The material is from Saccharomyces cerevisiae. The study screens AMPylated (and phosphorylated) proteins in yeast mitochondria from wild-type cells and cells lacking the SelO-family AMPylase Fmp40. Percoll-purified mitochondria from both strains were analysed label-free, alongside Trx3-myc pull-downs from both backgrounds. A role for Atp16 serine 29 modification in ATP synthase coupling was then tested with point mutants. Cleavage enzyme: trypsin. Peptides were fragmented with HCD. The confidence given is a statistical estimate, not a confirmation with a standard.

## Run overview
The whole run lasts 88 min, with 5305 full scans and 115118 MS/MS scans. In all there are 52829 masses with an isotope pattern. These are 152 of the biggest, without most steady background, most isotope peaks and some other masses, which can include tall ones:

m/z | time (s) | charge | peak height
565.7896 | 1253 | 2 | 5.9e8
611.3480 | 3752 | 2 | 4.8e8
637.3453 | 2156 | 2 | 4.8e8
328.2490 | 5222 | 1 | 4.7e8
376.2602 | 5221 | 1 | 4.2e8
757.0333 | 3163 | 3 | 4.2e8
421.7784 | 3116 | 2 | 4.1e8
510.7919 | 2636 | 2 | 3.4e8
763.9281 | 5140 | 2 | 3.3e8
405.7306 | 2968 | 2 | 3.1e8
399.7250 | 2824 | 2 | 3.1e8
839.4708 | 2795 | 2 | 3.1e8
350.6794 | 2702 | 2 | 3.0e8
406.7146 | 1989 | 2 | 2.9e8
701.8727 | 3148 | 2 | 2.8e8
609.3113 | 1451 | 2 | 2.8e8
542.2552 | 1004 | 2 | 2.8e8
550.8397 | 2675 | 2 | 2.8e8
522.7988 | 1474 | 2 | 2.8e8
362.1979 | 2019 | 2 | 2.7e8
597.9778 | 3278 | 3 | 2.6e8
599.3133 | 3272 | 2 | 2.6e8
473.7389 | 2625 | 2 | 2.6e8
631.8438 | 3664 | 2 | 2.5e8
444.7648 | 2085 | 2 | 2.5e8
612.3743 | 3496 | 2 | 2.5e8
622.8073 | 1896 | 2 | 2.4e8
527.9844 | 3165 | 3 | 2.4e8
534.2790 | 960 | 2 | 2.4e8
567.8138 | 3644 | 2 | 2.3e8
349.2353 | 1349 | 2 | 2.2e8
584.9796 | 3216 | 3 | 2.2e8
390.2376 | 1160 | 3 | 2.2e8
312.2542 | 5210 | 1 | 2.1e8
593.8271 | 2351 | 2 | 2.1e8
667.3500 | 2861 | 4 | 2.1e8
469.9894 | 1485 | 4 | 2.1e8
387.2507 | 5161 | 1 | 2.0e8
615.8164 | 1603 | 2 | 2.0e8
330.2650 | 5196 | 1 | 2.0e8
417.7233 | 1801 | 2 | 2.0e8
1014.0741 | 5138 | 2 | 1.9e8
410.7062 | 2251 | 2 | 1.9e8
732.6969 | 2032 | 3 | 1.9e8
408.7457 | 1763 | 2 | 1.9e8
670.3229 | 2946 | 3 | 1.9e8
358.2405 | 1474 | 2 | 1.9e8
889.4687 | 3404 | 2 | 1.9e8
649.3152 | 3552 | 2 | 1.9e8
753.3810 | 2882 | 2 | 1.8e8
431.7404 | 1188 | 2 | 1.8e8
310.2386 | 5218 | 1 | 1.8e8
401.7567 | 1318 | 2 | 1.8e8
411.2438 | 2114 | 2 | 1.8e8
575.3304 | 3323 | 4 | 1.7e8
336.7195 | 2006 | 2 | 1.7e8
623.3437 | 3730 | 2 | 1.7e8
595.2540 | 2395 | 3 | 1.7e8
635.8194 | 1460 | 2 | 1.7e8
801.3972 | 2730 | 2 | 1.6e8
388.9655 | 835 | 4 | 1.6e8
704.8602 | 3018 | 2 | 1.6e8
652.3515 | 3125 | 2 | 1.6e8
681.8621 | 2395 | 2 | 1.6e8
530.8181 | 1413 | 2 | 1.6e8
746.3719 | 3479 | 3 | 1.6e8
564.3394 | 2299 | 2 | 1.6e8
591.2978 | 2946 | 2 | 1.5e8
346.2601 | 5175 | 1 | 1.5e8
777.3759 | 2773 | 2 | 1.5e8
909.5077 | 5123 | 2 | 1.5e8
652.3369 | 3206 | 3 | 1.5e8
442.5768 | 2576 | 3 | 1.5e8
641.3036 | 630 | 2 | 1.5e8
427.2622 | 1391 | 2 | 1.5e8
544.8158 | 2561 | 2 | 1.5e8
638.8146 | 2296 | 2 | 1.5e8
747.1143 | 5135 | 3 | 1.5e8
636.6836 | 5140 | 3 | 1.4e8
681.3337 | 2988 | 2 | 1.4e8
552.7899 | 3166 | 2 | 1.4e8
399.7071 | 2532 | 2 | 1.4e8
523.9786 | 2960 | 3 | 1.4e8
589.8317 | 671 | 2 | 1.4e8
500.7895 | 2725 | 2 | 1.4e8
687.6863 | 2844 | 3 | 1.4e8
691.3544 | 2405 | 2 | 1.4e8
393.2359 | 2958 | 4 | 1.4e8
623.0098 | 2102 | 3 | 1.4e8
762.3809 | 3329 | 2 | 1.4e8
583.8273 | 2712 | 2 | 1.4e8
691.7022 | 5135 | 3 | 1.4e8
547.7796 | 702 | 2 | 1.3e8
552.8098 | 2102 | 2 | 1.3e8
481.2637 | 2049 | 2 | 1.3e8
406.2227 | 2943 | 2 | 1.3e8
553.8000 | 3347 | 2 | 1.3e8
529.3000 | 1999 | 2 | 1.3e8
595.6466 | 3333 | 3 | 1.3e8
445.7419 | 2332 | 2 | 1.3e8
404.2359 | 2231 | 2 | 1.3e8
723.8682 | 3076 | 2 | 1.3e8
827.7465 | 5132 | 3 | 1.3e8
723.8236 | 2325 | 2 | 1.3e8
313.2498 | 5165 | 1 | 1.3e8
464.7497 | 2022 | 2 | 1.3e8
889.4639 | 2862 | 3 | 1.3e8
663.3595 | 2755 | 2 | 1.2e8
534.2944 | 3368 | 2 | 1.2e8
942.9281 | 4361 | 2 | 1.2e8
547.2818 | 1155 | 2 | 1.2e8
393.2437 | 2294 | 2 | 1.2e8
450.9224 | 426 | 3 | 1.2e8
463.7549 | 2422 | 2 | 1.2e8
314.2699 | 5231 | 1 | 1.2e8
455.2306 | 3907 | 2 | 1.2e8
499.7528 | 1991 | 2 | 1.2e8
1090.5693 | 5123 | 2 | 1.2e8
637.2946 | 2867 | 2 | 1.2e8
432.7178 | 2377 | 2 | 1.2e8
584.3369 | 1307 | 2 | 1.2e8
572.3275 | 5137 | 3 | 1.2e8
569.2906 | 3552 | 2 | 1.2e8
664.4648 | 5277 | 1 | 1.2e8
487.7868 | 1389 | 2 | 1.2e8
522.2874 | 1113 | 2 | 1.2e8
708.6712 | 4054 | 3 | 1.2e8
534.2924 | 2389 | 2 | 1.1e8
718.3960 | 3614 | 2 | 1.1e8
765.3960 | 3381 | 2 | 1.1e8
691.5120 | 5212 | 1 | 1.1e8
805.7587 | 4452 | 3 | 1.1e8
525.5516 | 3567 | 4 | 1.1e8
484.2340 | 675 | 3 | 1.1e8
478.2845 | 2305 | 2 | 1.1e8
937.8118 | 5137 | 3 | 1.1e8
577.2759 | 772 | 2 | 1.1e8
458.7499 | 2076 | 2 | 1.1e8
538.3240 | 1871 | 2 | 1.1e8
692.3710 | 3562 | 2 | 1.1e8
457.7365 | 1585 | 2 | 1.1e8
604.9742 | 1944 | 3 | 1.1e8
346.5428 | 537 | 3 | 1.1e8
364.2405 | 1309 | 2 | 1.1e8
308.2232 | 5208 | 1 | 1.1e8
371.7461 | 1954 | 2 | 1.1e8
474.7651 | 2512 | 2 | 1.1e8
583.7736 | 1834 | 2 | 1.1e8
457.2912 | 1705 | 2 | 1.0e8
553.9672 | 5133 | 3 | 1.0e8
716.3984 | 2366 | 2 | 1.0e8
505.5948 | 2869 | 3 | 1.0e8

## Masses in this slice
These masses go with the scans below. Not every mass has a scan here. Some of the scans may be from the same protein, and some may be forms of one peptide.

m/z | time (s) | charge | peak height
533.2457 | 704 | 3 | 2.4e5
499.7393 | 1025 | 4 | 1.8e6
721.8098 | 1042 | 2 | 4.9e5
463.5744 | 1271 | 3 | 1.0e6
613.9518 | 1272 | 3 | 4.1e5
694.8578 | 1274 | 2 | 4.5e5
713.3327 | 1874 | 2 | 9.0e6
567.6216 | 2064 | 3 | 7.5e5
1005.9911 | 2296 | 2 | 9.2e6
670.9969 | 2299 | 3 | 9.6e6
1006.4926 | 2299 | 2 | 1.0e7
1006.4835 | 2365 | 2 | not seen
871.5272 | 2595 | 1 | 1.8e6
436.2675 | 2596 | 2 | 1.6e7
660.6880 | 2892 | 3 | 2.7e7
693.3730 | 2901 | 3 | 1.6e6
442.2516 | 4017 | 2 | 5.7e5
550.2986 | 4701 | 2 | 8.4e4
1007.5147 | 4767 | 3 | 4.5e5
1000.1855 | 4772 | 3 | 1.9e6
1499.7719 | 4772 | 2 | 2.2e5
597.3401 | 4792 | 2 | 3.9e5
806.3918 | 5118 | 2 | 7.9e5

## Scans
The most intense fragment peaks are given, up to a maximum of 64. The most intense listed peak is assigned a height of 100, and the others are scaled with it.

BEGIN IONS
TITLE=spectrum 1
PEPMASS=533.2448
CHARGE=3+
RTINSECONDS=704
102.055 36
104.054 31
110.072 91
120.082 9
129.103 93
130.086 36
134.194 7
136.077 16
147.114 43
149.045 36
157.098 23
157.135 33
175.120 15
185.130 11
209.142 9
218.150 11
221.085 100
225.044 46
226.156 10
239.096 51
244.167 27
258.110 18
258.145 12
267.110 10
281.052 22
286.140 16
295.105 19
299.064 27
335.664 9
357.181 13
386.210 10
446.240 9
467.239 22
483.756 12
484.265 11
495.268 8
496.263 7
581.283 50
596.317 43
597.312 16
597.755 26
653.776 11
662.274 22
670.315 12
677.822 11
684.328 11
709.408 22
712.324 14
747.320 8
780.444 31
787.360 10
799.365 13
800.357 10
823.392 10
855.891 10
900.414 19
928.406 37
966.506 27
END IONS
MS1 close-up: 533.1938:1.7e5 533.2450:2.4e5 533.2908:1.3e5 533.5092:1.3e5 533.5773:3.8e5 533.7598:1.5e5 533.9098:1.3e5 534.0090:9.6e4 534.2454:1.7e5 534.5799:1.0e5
Assigned peaks:
immonium E	102.06
immonium M	104.05
immonium H	110.07
immonium F	120.08
y1-H2O	129.10
y1-NH3	130.09
immonium Y	136.08
y1	147.11
y2-NH3	258.15
y5^2	335.66
y3-H2O	386.21
b3	467.24
b4	581.28
b9^2	597.76
b10^2	662.27
y5	670.32
a5	684.33
b5	712.32
b6	799.37
b7	928.41
Proposed peptide: RYFNMSEHEEQK
Probability: 99%
Competing matches: nothing close
Source protein: Protein PET117, mitochondrial (PET117, Q02771)

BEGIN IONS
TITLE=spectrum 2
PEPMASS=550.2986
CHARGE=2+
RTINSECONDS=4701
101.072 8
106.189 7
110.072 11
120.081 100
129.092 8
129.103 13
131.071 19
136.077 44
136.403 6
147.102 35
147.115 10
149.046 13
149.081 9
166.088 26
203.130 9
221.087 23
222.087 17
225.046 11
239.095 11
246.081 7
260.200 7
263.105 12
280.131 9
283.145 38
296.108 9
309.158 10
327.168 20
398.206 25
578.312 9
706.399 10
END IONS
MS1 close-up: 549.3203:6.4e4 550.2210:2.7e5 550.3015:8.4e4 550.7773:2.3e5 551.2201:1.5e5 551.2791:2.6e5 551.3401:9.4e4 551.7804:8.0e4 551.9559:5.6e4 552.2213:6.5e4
Assigned peaks: no assignments
Proposed peptide: no confident match

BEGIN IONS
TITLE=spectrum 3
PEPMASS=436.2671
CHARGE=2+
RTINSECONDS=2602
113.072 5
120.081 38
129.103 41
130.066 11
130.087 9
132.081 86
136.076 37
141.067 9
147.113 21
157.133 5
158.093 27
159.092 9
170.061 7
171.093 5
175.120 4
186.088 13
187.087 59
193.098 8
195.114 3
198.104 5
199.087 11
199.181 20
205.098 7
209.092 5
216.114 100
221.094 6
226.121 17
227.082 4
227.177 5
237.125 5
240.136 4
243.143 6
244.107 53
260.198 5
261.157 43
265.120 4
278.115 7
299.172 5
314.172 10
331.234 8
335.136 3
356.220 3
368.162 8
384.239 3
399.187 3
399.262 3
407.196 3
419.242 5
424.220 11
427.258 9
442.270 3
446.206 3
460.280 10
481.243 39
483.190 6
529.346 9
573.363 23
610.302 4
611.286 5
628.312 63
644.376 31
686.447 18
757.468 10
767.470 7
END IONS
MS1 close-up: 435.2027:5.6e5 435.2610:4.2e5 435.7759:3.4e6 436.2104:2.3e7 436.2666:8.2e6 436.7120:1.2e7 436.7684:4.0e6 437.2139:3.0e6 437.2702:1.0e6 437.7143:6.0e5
Assigned peaks:
y1-H2O	129.10
y1-NH3	130.09
y1	147.11
a2	158.09
b2	186.09
y2	260.20
b3	299.17
y3	331.23
p-H2O^2	427.26
y4-H2O	442.27
y4	460.28
y5	573.36
y6	686.45
Proposed peptide: NALLEAIK
Probability: 99%
Competing matches: nothing close
Source protein: Small ribosomal subunit protein uS2m (MRP4, P32902)

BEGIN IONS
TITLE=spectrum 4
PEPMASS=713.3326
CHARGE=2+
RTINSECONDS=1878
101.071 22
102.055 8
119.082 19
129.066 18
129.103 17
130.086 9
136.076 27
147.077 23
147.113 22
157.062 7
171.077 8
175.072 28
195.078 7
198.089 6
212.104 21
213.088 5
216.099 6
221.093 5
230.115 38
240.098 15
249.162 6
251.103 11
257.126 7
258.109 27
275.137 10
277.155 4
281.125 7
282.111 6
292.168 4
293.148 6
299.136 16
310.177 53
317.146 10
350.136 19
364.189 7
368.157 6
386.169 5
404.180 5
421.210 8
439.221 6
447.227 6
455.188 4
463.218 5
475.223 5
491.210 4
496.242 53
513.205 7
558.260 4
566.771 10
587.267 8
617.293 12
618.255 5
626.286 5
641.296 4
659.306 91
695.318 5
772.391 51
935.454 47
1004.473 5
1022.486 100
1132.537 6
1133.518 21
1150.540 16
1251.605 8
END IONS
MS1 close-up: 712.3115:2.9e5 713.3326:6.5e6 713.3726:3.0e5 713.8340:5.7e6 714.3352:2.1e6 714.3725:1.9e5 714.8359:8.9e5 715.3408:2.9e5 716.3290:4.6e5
Assigned peaks:
immonium Q	101.07
immonium E	102.06
y1-H2O	129.10
y1-NH3	130.09
immonium Y	136.08
a2	147.08
y1	147.11
b2-H2O	157.06
b2	175.07
int. QS-H2O	198.09
int. TQ-H2O	212.10
int. QS	216.10
int. YG	221.09
int. TQ	230.12
int. YI-CO	249.16
int. SY	251.10
b3-H2O	258.11
int. YI	277.16
y2-H2O	292.17
y2-NH3	293.15
int. STQ-H2O	299.14
y2	310.18
int. STQ	317.15
int. YGE	350.14
int. SYI	364.19
b4-H2O	386.17
b4	404.18
y3-H2O	421.21
y3	439.22
a5	463.22
b5	491.21
y4	496.24
y9-H2O^2	566.77
y10-H2O^2	617.29
y5-H2O	641.30
y5	659.31
y6	772.39
y7	935.45
y8-H2O	1004.47
y8	1022.49
y9-H2O	1132.54
y9-NH3	1133.52
y9	1150.54
Proposed peptide: SSTQSYIYGEYK
Probability: 99%
Competing matches: nothing close
Source protein: Small ribosomal subunit protein uS2m (MRP4, P32902)

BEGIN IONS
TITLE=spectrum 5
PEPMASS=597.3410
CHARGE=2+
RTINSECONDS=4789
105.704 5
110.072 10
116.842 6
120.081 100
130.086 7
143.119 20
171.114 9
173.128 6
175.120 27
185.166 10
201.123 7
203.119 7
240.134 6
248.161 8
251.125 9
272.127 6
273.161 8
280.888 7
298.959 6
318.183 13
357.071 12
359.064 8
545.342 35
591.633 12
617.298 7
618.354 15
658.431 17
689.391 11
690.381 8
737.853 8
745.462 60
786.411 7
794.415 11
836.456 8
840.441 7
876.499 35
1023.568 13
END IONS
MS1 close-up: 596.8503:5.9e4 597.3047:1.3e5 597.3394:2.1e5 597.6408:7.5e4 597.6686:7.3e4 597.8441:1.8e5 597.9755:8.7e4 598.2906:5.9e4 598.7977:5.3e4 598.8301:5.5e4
Assigned peaks:
immonium F	120.08
a2	143.12
b2	171.11
int. SI-CO	173.13
y1	175.12
int. SI	201.12
b3	318.18
y5	545.34
y6	658.43
y7	745.46
y8	876.50
y9	1023.57
Proposed peptide: GLFMSIGSIIR
Probability: 99%
Competing matches: nothing close
Source protein: Protein MGR2 (MGR2, Q02889)

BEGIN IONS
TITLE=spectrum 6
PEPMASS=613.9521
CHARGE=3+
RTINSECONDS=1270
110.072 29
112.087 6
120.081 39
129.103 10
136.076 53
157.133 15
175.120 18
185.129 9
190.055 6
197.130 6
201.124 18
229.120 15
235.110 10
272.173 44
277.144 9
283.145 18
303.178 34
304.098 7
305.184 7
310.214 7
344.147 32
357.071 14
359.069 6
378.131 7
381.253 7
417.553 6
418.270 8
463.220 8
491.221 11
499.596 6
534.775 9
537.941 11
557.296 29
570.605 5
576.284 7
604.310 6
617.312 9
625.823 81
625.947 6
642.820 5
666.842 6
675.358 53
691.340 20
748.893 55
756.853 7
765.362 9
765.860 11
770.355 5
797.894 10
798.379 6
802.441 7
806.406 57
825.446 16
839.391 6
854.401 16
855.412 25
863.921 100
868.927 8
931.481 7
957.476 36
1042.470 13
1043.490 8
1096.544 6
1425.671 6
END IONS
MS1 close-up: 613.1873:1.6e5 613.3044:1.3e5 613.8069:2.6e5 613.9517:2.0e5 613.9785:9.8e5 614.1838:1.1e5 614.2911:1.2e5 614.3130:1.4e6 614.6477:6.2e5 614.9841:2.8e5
Assigned peaks:
immonium H	110.07
immonium R-NH3	112.09
immonium F	120.08
immonium Y	136.08
y1	175.12
a2	283.15
y8^2	534.78
y10^2	642.82
y12-NH3^2	756.85
y12^2	765.36
y12^2 iso1	765.86
y6	802.44
y7	931.48
Proposed peptide: YFNMSEHEEQKELR
Probability: 90%
Competing matches: nothing close
Source protein: Protein PET117, mitochondrial (PET117, Q02771)
Probable co-eluting peptide: LASTYSIDNSR, 2+, precursor 613.81. Ions: b2 185.13, y4 491.22, y5 604.31, y6 691.34, y7 854.40

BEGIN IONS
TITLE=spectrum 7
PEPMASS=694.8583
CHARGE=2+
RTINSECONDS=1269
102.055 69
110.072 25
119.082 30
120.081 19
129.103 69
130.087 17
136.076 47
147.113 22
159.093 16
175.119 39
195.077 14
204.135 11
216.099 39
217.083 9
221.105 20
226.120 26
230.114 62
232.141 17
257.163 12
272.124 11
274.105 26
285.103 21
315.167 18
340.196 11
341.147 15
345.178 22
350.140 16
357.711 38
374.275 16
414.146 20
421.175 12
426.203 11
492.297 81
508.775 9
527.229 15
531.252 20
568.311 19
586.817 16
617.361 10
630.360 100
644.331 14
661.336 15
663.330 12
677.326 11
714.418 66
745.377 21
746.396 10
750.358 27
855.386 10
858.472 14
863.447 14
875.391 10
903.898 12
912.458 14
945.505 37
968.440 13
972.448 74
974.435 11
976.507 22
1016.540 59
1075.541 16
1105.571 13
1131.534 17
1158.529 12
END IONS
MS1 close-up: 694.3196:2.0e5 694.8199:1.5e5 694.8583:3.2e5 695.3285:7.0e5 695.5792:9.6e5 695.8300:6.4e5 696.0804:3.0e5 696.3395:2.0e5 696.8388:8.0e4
Assigned peaks:
immonium E	102.06
y1	175.12
b2	217.08
int. N[Deamidated]GV	272.12
b3	274.11
int. GVAS	315.17
b5-H2O	426.20
y9^2	508.78
y11^2	586.82
y5	630.36
b7	644.33
y7	858.47
y8	945.51
y9	1016.54
Proposed peptide: TN[Deamidated]GVASLDPTKER
Probability: 99%
Competing matches: nothing close
Source protein: Protein PET117, mitochondrial (PET117, Q02771)

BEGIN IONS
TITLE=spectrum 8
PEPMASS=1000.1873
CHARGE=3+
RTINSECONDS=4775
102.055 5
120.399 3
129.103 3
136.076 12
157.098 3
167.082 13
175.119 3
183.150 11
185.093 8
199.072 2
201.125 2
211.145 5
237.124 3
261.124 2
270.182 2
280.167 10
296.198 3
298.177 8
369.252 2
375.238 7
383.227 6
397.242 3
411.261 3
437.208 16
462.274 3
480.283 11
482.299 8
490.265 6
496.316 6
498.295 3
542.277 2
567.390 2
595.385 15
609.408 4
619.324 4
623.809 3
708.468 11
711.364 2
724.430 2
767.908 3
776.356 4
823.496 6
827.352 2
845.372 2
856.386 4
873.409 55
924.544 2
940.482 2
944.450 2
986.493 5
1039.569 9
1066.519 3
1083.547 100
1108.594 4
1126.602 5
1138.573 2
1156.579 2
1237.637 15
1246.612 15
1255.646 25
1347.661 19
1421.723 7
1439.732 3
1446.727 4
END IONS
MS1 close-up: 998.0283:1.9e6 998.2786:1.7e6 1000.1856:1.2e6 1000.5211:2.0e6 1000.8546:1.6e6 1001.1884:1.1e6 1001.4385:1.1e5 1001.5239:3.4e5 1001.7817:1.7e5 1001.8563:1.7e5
Assigned peaks:
immonium E	102.06
immonium Y	136.08
int. PS-CO	157.10
int. PS-H2O	167.08
y1	175.12
int. PI-CO	183.15
int. PS	185.09
int. SL	201.13
int. PI	211.15
y4-NH3^2	237.12
int. YP	261.12
a3	270.18
b3-H2O	280.17
b3	298.18
y3	375.24
b4	411.26
y8^2	437.21
b5	482.30
y4	490.27
int. PTIAI	496.32
int. PSLVT	498.30
y10^2	542.28
a6	567.39
b6	595.39
y11^2	623.81
b7	708.47
y7	776.36
b8	823.50
y8-NH3	856.39
y8	873.41
b9	924.54
y9	986.49
b10	1039.57
y10-NH3	1066.52
y10	1083.55
b11-H2O	1108.59
b11	1126.60
b12-H2O	1237.64
y11	1246.61
b12	1255.65
y12	1347.66
b14-H2O	1421.72
b14	1439.73
y13	1446.73
Proposed peptide: VPTIAIIDTDSEPSLVTYPIPGNDDSLR
Probability: 99%
Competing matches: nothing close
Source protein: Small ribosomal subunit protein uS2m (MRP4, P32902)

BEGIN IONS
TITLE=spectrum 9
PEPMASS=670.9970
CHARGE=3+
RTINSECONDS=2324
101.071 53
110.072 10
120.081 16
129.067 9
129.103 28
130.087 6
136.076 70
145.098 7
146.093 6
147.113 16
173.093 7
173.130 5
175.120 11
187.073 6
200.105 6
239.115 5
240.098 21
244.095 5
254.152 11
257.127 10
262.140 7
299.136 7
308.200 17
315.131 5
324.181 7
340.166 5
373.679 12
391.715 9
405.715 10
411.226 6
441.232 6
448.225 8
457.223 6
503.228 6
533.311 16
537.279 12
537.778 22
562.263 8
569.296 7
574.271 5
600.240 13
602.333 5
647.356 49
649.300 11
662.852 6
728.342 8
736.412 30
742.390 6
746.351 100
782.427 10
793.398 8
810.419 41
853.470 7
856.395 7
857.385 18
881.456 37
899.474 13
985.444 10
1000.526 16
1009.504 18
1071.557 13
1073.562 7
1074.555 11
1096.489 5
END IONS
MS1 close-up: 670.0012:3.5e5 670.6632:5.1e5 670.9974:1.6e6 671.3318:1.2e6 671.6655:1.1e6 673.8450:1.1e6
Assigned peaks:
immonium Q	101.07
y1-H2O	129.10
y1-NH3	130.09
immonium Y	136.08
y1	147.11
int. AQ	200.11
int. QQ	257.13
y2	262.14
int. PSN	299.14
b3	308.20
int. PQN	340.17
y6^2	373.68
y3	448.23
int. PQNY	503.23
b5	533.31
y4	562.26
int. PSNWD	600.24
b6	647.36
y5	649.30
y6-H2O	728.34
y6	746.35
a7	782.43
b7-NH3	793.40
b7	810.42
y7-H2O	856.40
y7-NH3	857.39
b8	881.46
y8-NH3	985.44
b9	1009.50
Proposed peptide: PPLPQNYAQQQPSNWDK
Probability: 99%
Competing matches: nothing close
Source protein: Protein MGR2 (MGR2, Q02889)

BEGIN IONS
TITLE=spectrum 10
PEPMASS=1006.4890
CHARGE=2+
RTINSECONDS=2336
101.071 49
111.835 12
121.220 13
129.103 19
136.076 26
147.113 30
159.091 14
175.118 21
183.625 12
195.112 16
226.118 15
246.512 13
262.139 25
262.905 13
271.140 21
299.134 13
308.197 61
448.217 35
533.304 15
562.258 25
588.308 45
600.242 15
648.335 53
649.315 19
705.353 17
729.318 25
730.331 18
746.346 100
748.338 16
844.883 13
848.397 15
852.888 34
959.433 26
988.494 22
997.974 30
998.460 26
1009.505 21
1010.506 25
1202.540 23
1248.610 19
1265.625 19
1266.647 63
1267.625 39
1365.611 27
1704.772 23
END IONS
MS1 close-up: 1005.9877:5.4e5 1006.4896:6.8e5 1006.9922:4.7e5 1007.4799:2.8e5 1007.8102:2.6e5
Assigned peaks:
immonium Q	101.07
y1-H2O	129.10
immonium Y	136.08
y1	147.11
immonium W	159.09
b2	195.11
int. PQ	226.12
y2	262.14
int. PSN	299.13
b3	308.20
y3	448.22
b5	533.30
y4	562.26
int. PSNWD	600.24
y6-NH3	729.32
y6	746.35
y14^2	852.89
p-NH3^2	997.97
b9	1009.51
b9 iso1	1010.51
y10	1202.54
b11-H2O	1248.61
y11	1365.61
y14	1704.77
Proposed peptide: PPLPQNYAQQQ[Deamidated]PSNWDK
Probability: 35%
Competing matches: PPLPQNYAQQ[Deamidated]QPSNWDK (confidence 25%); PPLPQNYAQ[Deamidated]QQPSNWDK (confidence 20%); PPLPQN[Deamidated]YAQQQPSNWDK (confidence 10%)
Localization is not certain.
Source protein: Protein MGR2 (MGR2, Q02889)

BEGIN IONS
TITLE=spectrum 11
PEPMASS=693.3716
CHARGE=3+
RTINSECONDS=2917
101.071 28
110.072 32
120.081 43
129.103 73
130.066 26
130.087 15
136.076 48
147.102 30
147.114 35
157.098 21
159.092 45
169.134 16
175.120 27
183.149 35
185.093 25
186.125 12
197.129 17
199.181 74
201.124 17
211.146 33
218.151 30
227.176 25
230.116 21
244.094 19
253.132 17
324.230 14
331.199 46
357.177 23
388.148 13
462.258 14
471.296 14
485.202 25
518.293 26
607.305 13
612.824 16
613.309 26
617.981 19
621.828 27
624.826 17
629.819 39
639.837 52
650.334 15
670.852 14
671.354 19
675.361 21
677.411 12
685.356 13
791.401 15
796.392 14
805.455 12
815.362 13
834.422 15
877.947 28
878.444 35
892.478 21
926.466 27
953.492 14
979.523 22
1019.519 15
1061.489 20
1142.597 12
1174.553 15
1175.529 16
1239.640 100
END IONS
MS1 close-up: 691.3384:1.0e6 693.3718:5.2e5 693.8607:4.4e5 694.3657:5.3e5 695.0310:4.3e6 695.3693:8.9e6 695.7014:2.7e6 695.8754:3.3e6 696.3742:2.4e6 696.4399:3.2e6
Assigned peaks:
immonium Q	101.07
immonium F	120.08
immonium Y	136.08
y1	175.12
a2	199.18
b2	227.18
b3	324.23
int. SAND	388.15
int. PSAND	485.20
y16^3	617.98
y11-H2O^2	675.36
y5	677.41
y6	805.46
y14^2	834.42
y15^2	877.95
y15^2 iso1	878.44
y7	892.48
y16^2	926.47
y8	979.52
y9	1142.60
y10	1239.64
Proposed peptide: LIPSANDKPYSSQELFLR
Probability: 99%
Competing matches: nothing close
Source protein: Small ribosomal subunit protein uS2m (MRP4, P32902)

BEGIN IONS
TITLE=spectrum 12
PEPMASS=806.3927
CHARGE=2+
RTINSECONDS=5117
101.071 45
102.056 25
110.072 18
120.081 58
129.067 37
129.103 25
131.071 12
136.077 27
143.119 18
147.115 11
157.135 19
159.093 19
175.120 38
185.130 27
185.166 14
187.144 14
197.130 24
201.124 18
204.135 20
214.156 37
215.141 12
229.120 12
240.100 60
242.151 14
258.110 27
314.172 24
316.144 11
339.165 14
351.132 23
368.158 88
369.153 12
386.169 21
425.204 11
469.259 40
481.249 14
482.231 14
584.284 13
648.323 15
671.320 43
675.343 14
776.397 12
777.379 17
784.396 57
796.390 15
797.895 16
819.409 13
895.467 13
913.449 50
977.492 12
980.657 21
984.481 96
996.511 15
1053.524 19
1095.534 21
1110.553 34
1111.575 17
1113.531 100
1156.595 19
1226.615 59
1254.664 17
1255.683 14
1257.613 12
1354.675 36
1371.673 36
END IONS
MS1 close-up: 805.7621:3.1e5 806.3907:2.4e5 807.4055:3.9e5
Assigned peaks:
immonium Q	101.07
a1	102.06
immonium F	120.08
y1	175.12
int. LS	201.12
int. QL-CO	214.16
b2-H2O	240.10
int. QL	242.15
b2	258.11
int. LEA	314.17
b3-H2O	368.16
b3	386.17
y3	469.26
b4-H2O	481.25
b4-NH3	482.23
y4	584.28
y5	671.32
y6	784.40
y7	913.45
y8	984.48
y9	1113.53
y10	1226.62
y11	1354.68
Proposed peptide: EQQLEAELSDFFR
Probability: 99%
Competing matches: nothing close
Source protein: Small ribosomal subunit protein uS2m (MRP4, P32902)

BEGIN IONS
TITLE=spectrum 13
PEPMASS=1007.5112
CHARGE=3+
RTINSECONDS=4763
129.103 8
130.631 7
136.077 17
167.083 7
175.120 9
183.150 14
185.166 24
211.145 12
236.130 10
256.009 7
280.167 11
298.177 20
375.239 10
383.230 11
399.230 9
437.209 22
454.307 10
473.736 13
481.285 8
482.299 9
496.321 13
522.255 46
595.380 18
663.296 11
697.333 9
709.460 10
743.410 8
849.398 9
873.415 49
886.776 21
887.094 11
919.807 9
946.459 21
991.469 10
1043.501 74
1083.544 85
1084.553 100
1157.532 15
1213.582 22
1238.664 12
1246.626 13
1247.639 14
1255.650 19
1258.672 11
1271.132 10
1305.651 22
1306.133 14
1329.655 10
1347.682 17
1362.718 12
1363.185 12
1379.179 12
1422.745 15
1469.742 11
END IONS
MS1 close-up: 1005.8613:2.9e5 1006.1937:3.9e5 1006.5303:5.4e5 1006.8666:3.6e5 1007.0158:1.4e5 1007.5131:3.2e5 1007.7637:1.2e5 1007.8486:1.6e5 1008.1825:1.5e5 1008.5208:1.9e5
Assigned peaks:
immonium Y	136.08
y1	175.12
b3-H2O	280.17
b3	298.18
y3	375.24
int. PTIA	383.23
y8^2	437.21
a5	454.31
b5	482.30
b6	595.38
y8	873.42
y18^2	991.47
y10	1083.54
y10 iso1	1084.55
y22^2	1213.58
y11	1246.63
y11 iso1	1247.64
y24^2	1305.65
y12-H2O	1329.66
y12	1347.68
Proposed peptide: VPTIAIIDTDSEPSLVTYPIPGNDDSLR + a sodium ion in place of a proton (+21.982 Da) (site open)
Probability: 40%
Competing matches: nothing close
Source protein: Small ribosomal subunit protein uS2m (MRP4, P32902), if the peptide is right

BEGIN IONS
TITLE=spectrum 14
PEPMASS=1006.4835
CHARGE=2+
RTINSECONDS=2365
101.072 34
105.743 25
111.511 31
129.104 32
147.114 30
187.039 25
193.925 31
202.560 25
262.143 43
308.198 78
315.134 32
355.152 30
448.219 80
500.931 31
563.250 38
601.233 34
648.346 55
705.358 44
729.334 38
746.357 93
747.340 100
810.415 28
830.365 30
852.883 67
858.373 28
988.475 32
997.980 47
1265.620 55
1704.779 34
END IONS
Relative to scan 9, the neutral mass is about 0.98 Da heavier. Shared peaks include that scan's b3, b7, y1, y2 and y3. Moved by the same mass: scan 9's y4 to 563.25, y6 to 747.34.
Assigned peaks:
immonium Q	101.07
y1-H2O	129.10
y1	147.11
y2	262.14
b3	308.20
y3	448.22
y4	563.25
int. PSN[Deamidated]WD	601.23
y6-H2O	729.33
y6	747.34
b7	810.42
y14^2	852.88
y7-NH3	858.37
p-NH3^2	997.98
b11	1265.62
y14	1704.78
Proposed peptide: PPLPQNYAQQQPSN[Deamidated]WDK
Probability: 90%
Competing matches: nothing close
Source protein: Protein MGR2 (MGR2, Q02889)

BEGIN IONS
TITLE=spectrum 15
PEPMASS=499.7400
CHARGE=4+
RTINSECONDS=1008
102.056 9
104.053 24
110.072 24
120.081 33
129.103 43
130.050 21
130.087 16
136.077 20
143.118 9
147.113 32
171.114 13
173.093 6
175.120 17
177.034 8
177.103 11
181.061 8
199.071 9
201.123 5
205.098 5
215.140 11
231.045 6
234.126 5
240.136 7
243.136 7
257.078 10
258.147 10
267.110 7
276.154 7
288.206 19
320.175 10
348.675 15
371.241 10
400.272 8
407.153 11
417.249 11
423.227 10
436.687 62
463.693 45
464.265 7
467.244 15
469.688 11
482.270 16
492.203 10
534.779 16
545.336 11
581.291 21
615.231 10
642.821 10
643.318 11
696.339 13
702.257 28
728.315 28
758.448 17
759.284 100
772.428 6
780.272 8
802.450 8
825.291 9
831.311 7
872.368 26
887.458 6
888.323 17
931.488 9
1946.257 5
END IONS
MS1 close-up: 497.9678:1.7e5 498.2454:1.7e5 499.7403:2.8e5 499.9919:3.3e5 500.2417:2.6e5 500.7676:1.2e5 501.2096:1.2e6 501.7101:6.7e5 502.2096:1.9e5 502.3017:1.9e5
Relative to scan 6, the neutral mass is about 156.10 Da heavier. The peaks in common include scan 6's y1, y6, y7, y8^2 and y10^2.
Assigned peaks:
immonium E	102.06
immonium M	104.05
immonium H	110.07
immonium F	120.08
immonium Y	136.08
y1	175.12
b3^2	234.13
y2	288.21
b2	320.18
y3	417.25
b3	467.24
y8^2	534.78
b4	581.29
y10^2	642.82
y10^2 iso1	643.32
y6	802.45
y7	931.49
Proposed peptide: RYFNMSEHEEQKELR
Probability: 99%
Competing matches: nothing close
Source protein: Protein PET117, mitochondrial (PET117, Q02771)

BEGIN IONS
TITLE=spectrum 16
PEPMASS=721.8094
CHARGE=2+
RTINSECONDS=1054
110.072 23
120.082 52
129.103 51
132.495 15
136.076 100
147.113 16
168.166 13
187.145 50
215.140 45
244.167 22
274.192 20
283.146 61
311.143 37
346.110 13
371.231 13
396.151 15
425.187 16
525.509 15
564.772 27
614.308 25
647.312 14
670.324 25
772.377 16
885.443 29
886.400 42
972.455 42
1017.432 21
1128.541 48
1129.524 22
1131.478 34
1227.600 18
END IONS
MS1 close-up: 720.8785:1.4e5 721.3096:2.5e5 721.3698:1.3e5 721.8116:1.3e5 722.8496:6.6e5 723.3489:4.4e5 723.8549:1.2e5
Assigned peaks:
immonium H	110.07
immonium F	120.08
y1-H2O	129.10
immonium Y	136.08
y1	147.11
a2	283.15
b2	311.14
b3	425.19
y5	670.32
y7	886.40
y8	1017.43
y9	1131.48
Proposed peptide: YFNMSEHEEQK with an M+1 precursor
Probability: 99%
Competing matches: nothing close
Source protein: Protein PET117, mitochondrial (PET117, Q02771)

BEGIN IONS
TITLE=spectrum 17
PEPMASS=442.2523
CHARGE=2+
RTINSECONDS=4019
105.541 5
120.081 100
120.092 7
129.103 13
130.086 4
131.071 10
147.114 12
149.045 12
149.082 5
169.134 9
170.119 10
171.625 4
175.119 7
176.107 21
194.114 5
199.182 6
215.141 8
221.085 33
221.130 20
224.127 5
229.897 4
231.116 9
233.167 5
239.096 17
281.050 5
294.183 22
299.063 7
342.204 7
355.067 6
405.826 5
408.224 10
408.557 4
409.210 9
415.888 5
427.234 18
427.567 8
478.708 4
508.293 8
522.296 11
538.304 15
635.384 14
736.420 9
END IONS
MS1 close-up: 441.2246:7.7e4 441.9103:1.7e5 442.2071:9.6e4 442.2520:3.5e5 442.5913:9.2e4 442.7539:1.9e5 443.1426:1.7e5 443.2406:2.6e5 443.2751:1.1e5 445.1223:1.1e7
Assigned peaks:
immonium F	120.08
y1-H2O	129.10
y1-NH3	130.09
y1	147.11
int. TL	215.14
a2	221.13
b2-H2O	231.12
y2	294.18
int. LLD	342.20
y3	409.21
y4	522.30
y5	635.38
Proposed peptide: FTLLDFK
Probability: 99%
Competing matches: nothing close
Source protein: Signal recognition particle subunit SRP54 (SRP54, P20424)

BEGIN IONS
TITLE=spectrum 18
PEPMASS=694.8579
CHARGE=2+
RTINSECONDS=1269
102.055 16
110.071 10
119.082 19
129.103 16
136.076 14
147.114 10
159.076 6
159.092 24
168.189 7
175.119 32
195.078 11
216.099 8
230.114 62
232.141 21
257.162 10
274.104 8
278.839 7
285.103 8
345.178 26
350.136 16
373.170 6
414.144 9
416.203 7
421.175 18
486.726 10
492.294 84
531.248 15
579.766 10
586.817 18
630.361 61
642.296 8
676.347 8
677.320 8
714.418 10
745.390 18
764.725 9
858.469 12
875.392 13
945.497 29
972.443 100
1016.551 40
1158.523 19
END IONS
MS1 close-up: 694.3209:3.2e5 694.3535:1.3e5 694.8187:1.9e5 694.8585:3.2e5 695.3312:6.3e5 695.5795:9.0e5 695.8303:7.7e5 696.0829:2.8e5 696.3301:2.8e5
The same precursor as scan 7 and at about the same time. The peaks in common include scan 7's b3, y1, y5, y7, y8, y9 and y11^2.
Assigned peaks:
immonium E	102.06
y1	175.12
b3	274.10
a4	345.18
b4	373.17
b6	531.25
y11^2	586.82
y5	630.36
y6	745.39
y7	858.47
y8	945.50
y9	1016.55
Proposed peptide: TN[Deamidated]GVASLDPTKER
Probability: 98%
Competing matches: nothing close
Source protein: Protein PET117, mitochondrial (PET117, Q02771)

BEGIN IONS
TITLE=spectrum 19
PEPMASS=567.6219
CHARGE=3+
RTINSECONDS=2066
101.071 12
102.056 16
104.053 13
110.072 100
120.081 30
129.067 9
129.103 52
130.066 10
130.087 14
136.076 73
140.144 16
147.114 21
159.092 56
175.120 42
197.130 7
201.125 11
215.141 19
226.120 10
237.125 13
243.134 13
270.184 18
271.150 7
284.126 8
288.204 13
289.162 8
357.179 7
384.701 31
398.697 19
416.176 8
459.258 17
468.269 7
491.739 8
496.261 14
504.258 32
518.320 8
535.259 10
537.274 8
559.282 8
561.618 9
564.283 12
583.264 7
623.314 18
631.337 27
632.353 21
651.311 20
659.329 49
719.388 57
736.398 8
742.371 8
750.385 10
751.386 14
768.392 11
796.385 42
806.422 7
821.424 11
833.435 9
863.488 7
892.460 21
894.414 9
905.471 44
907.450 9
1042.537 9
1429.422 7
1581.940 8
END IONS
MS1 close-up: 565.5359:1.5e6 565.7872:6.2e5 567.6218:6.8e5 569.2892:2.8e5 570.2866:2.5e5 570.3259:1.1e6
Assigned peaks:
immonium Q	101.07
immonium M	104.05
immonium H	110.07
immonium Y	136.08
immonium W	159.09
y1	175.12
int. PQ	226.12
b2	271.15
y2	288.20
b6^2	398.70
a4	468.27
b7^2	491.74
b4	496.26
y4	518.32
b8^2	535.26
p-H2O^3	561.62
b9-H2O^2	583.26
a5	631.34
y5	632.35
b5	659.33
y6	719.39
a6	768.39
b6	796.39
y7	905.47
y8	1042.54
Proposed peptide: NRPQYHWSNMVLR
Probability: 99%
Competing matches: nothing close
Source protein: Protein SYM1 (SYM1, Q06563)

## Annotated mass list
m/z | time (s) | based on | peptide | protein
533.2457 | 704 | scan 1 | RYFNMSEHEEQK | PET117
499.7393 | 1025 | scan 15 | RYFNMSEHEEQKELR | PET117
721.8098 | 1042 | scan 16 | YFNMSEHEEQK with an M+1 precursor | PET117
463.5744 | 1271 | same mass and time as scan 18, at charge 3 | TN[Deamidated]GVASLDPTKER | PET117
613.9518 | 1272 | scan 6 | YFNMSEHEEQKELR | PET117
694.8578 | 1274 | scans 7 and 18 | TN[Deamidated]GVASLDPTKER | PET117
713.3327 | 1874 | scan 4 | SSTQSYIYGEYK | MRP4
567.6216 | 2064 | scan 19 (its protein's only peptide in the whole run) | NRPQYHWSNMVLR | SYM1 (rests on one peptide)
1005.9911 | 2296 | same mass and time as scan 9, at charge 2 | PPLPQNYAQQQPSNWDK | MGR2
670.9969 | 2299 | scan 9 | PPLPQNYAQQQPSNWDK | MGR2
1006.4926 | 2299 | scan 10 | PPLPQNYAQQQ[Deamidated]PSNWDK (site uncertain) | MGR2
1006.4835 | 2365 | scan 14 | PPLPQNYAQQQPSN[Deamidated]WDK | MGR2
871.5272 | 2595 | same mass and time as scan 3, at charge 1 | NALLEAIK | MRP4
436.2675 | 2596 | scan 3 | NALLEAIK | MRP4
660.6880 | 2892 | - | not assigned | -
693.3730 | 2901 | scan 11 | LIPSANDKPYSSQELFLR | MRP4
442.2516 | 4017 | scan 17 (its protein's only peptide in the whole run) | FTLLDFK | SRP54 (rests on one peptide)
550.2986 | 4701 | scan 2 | not assigned | -
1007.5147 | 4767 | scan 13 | VPTIAIIDTDSEPSLVTYPIPGNDDSLR plus a sodium ion in place of a proton (+21.982 Da), site not determined (only a guess) | MRP4, if the peptide is right
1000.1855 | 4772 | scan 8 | VPTIAIIDTDSEPSLVTYPIPGNDDSLR | MRP4
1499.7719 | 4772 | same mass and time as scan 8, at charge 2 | VPTIAIIDTDSEPSLVTYPIPGNDDSLR | MRP4
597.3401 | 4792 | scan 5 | GLFMSIGSIIR | MGR2
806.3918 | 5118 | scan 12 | EQQLEAELSDFFR | MRP4

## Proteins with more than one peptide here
- Scans 1, 6, 7, 15, 16 and 18: 5 peptides of Protein PET117, mitochondrial (PET117, Q02771). These scans cover residues 53-65 and 67-81 of its 107 residues.
- Scans 3, 4, 8, 11 and 12: 5 peptides of Small ribosomal subunit protein uS2m (MRP4, P32902). These scans cover residues 86-98, 132-149, 204-215, 330-337 and 340-367 of its 394 residues. Scan 13 may belong here too.
- Scans 5, 9, 10 and 14: 2 peptides of Protein MGR2 (MGR2, Q02889). These scans cover residues 2-18 and 68-78 of its 113 residues.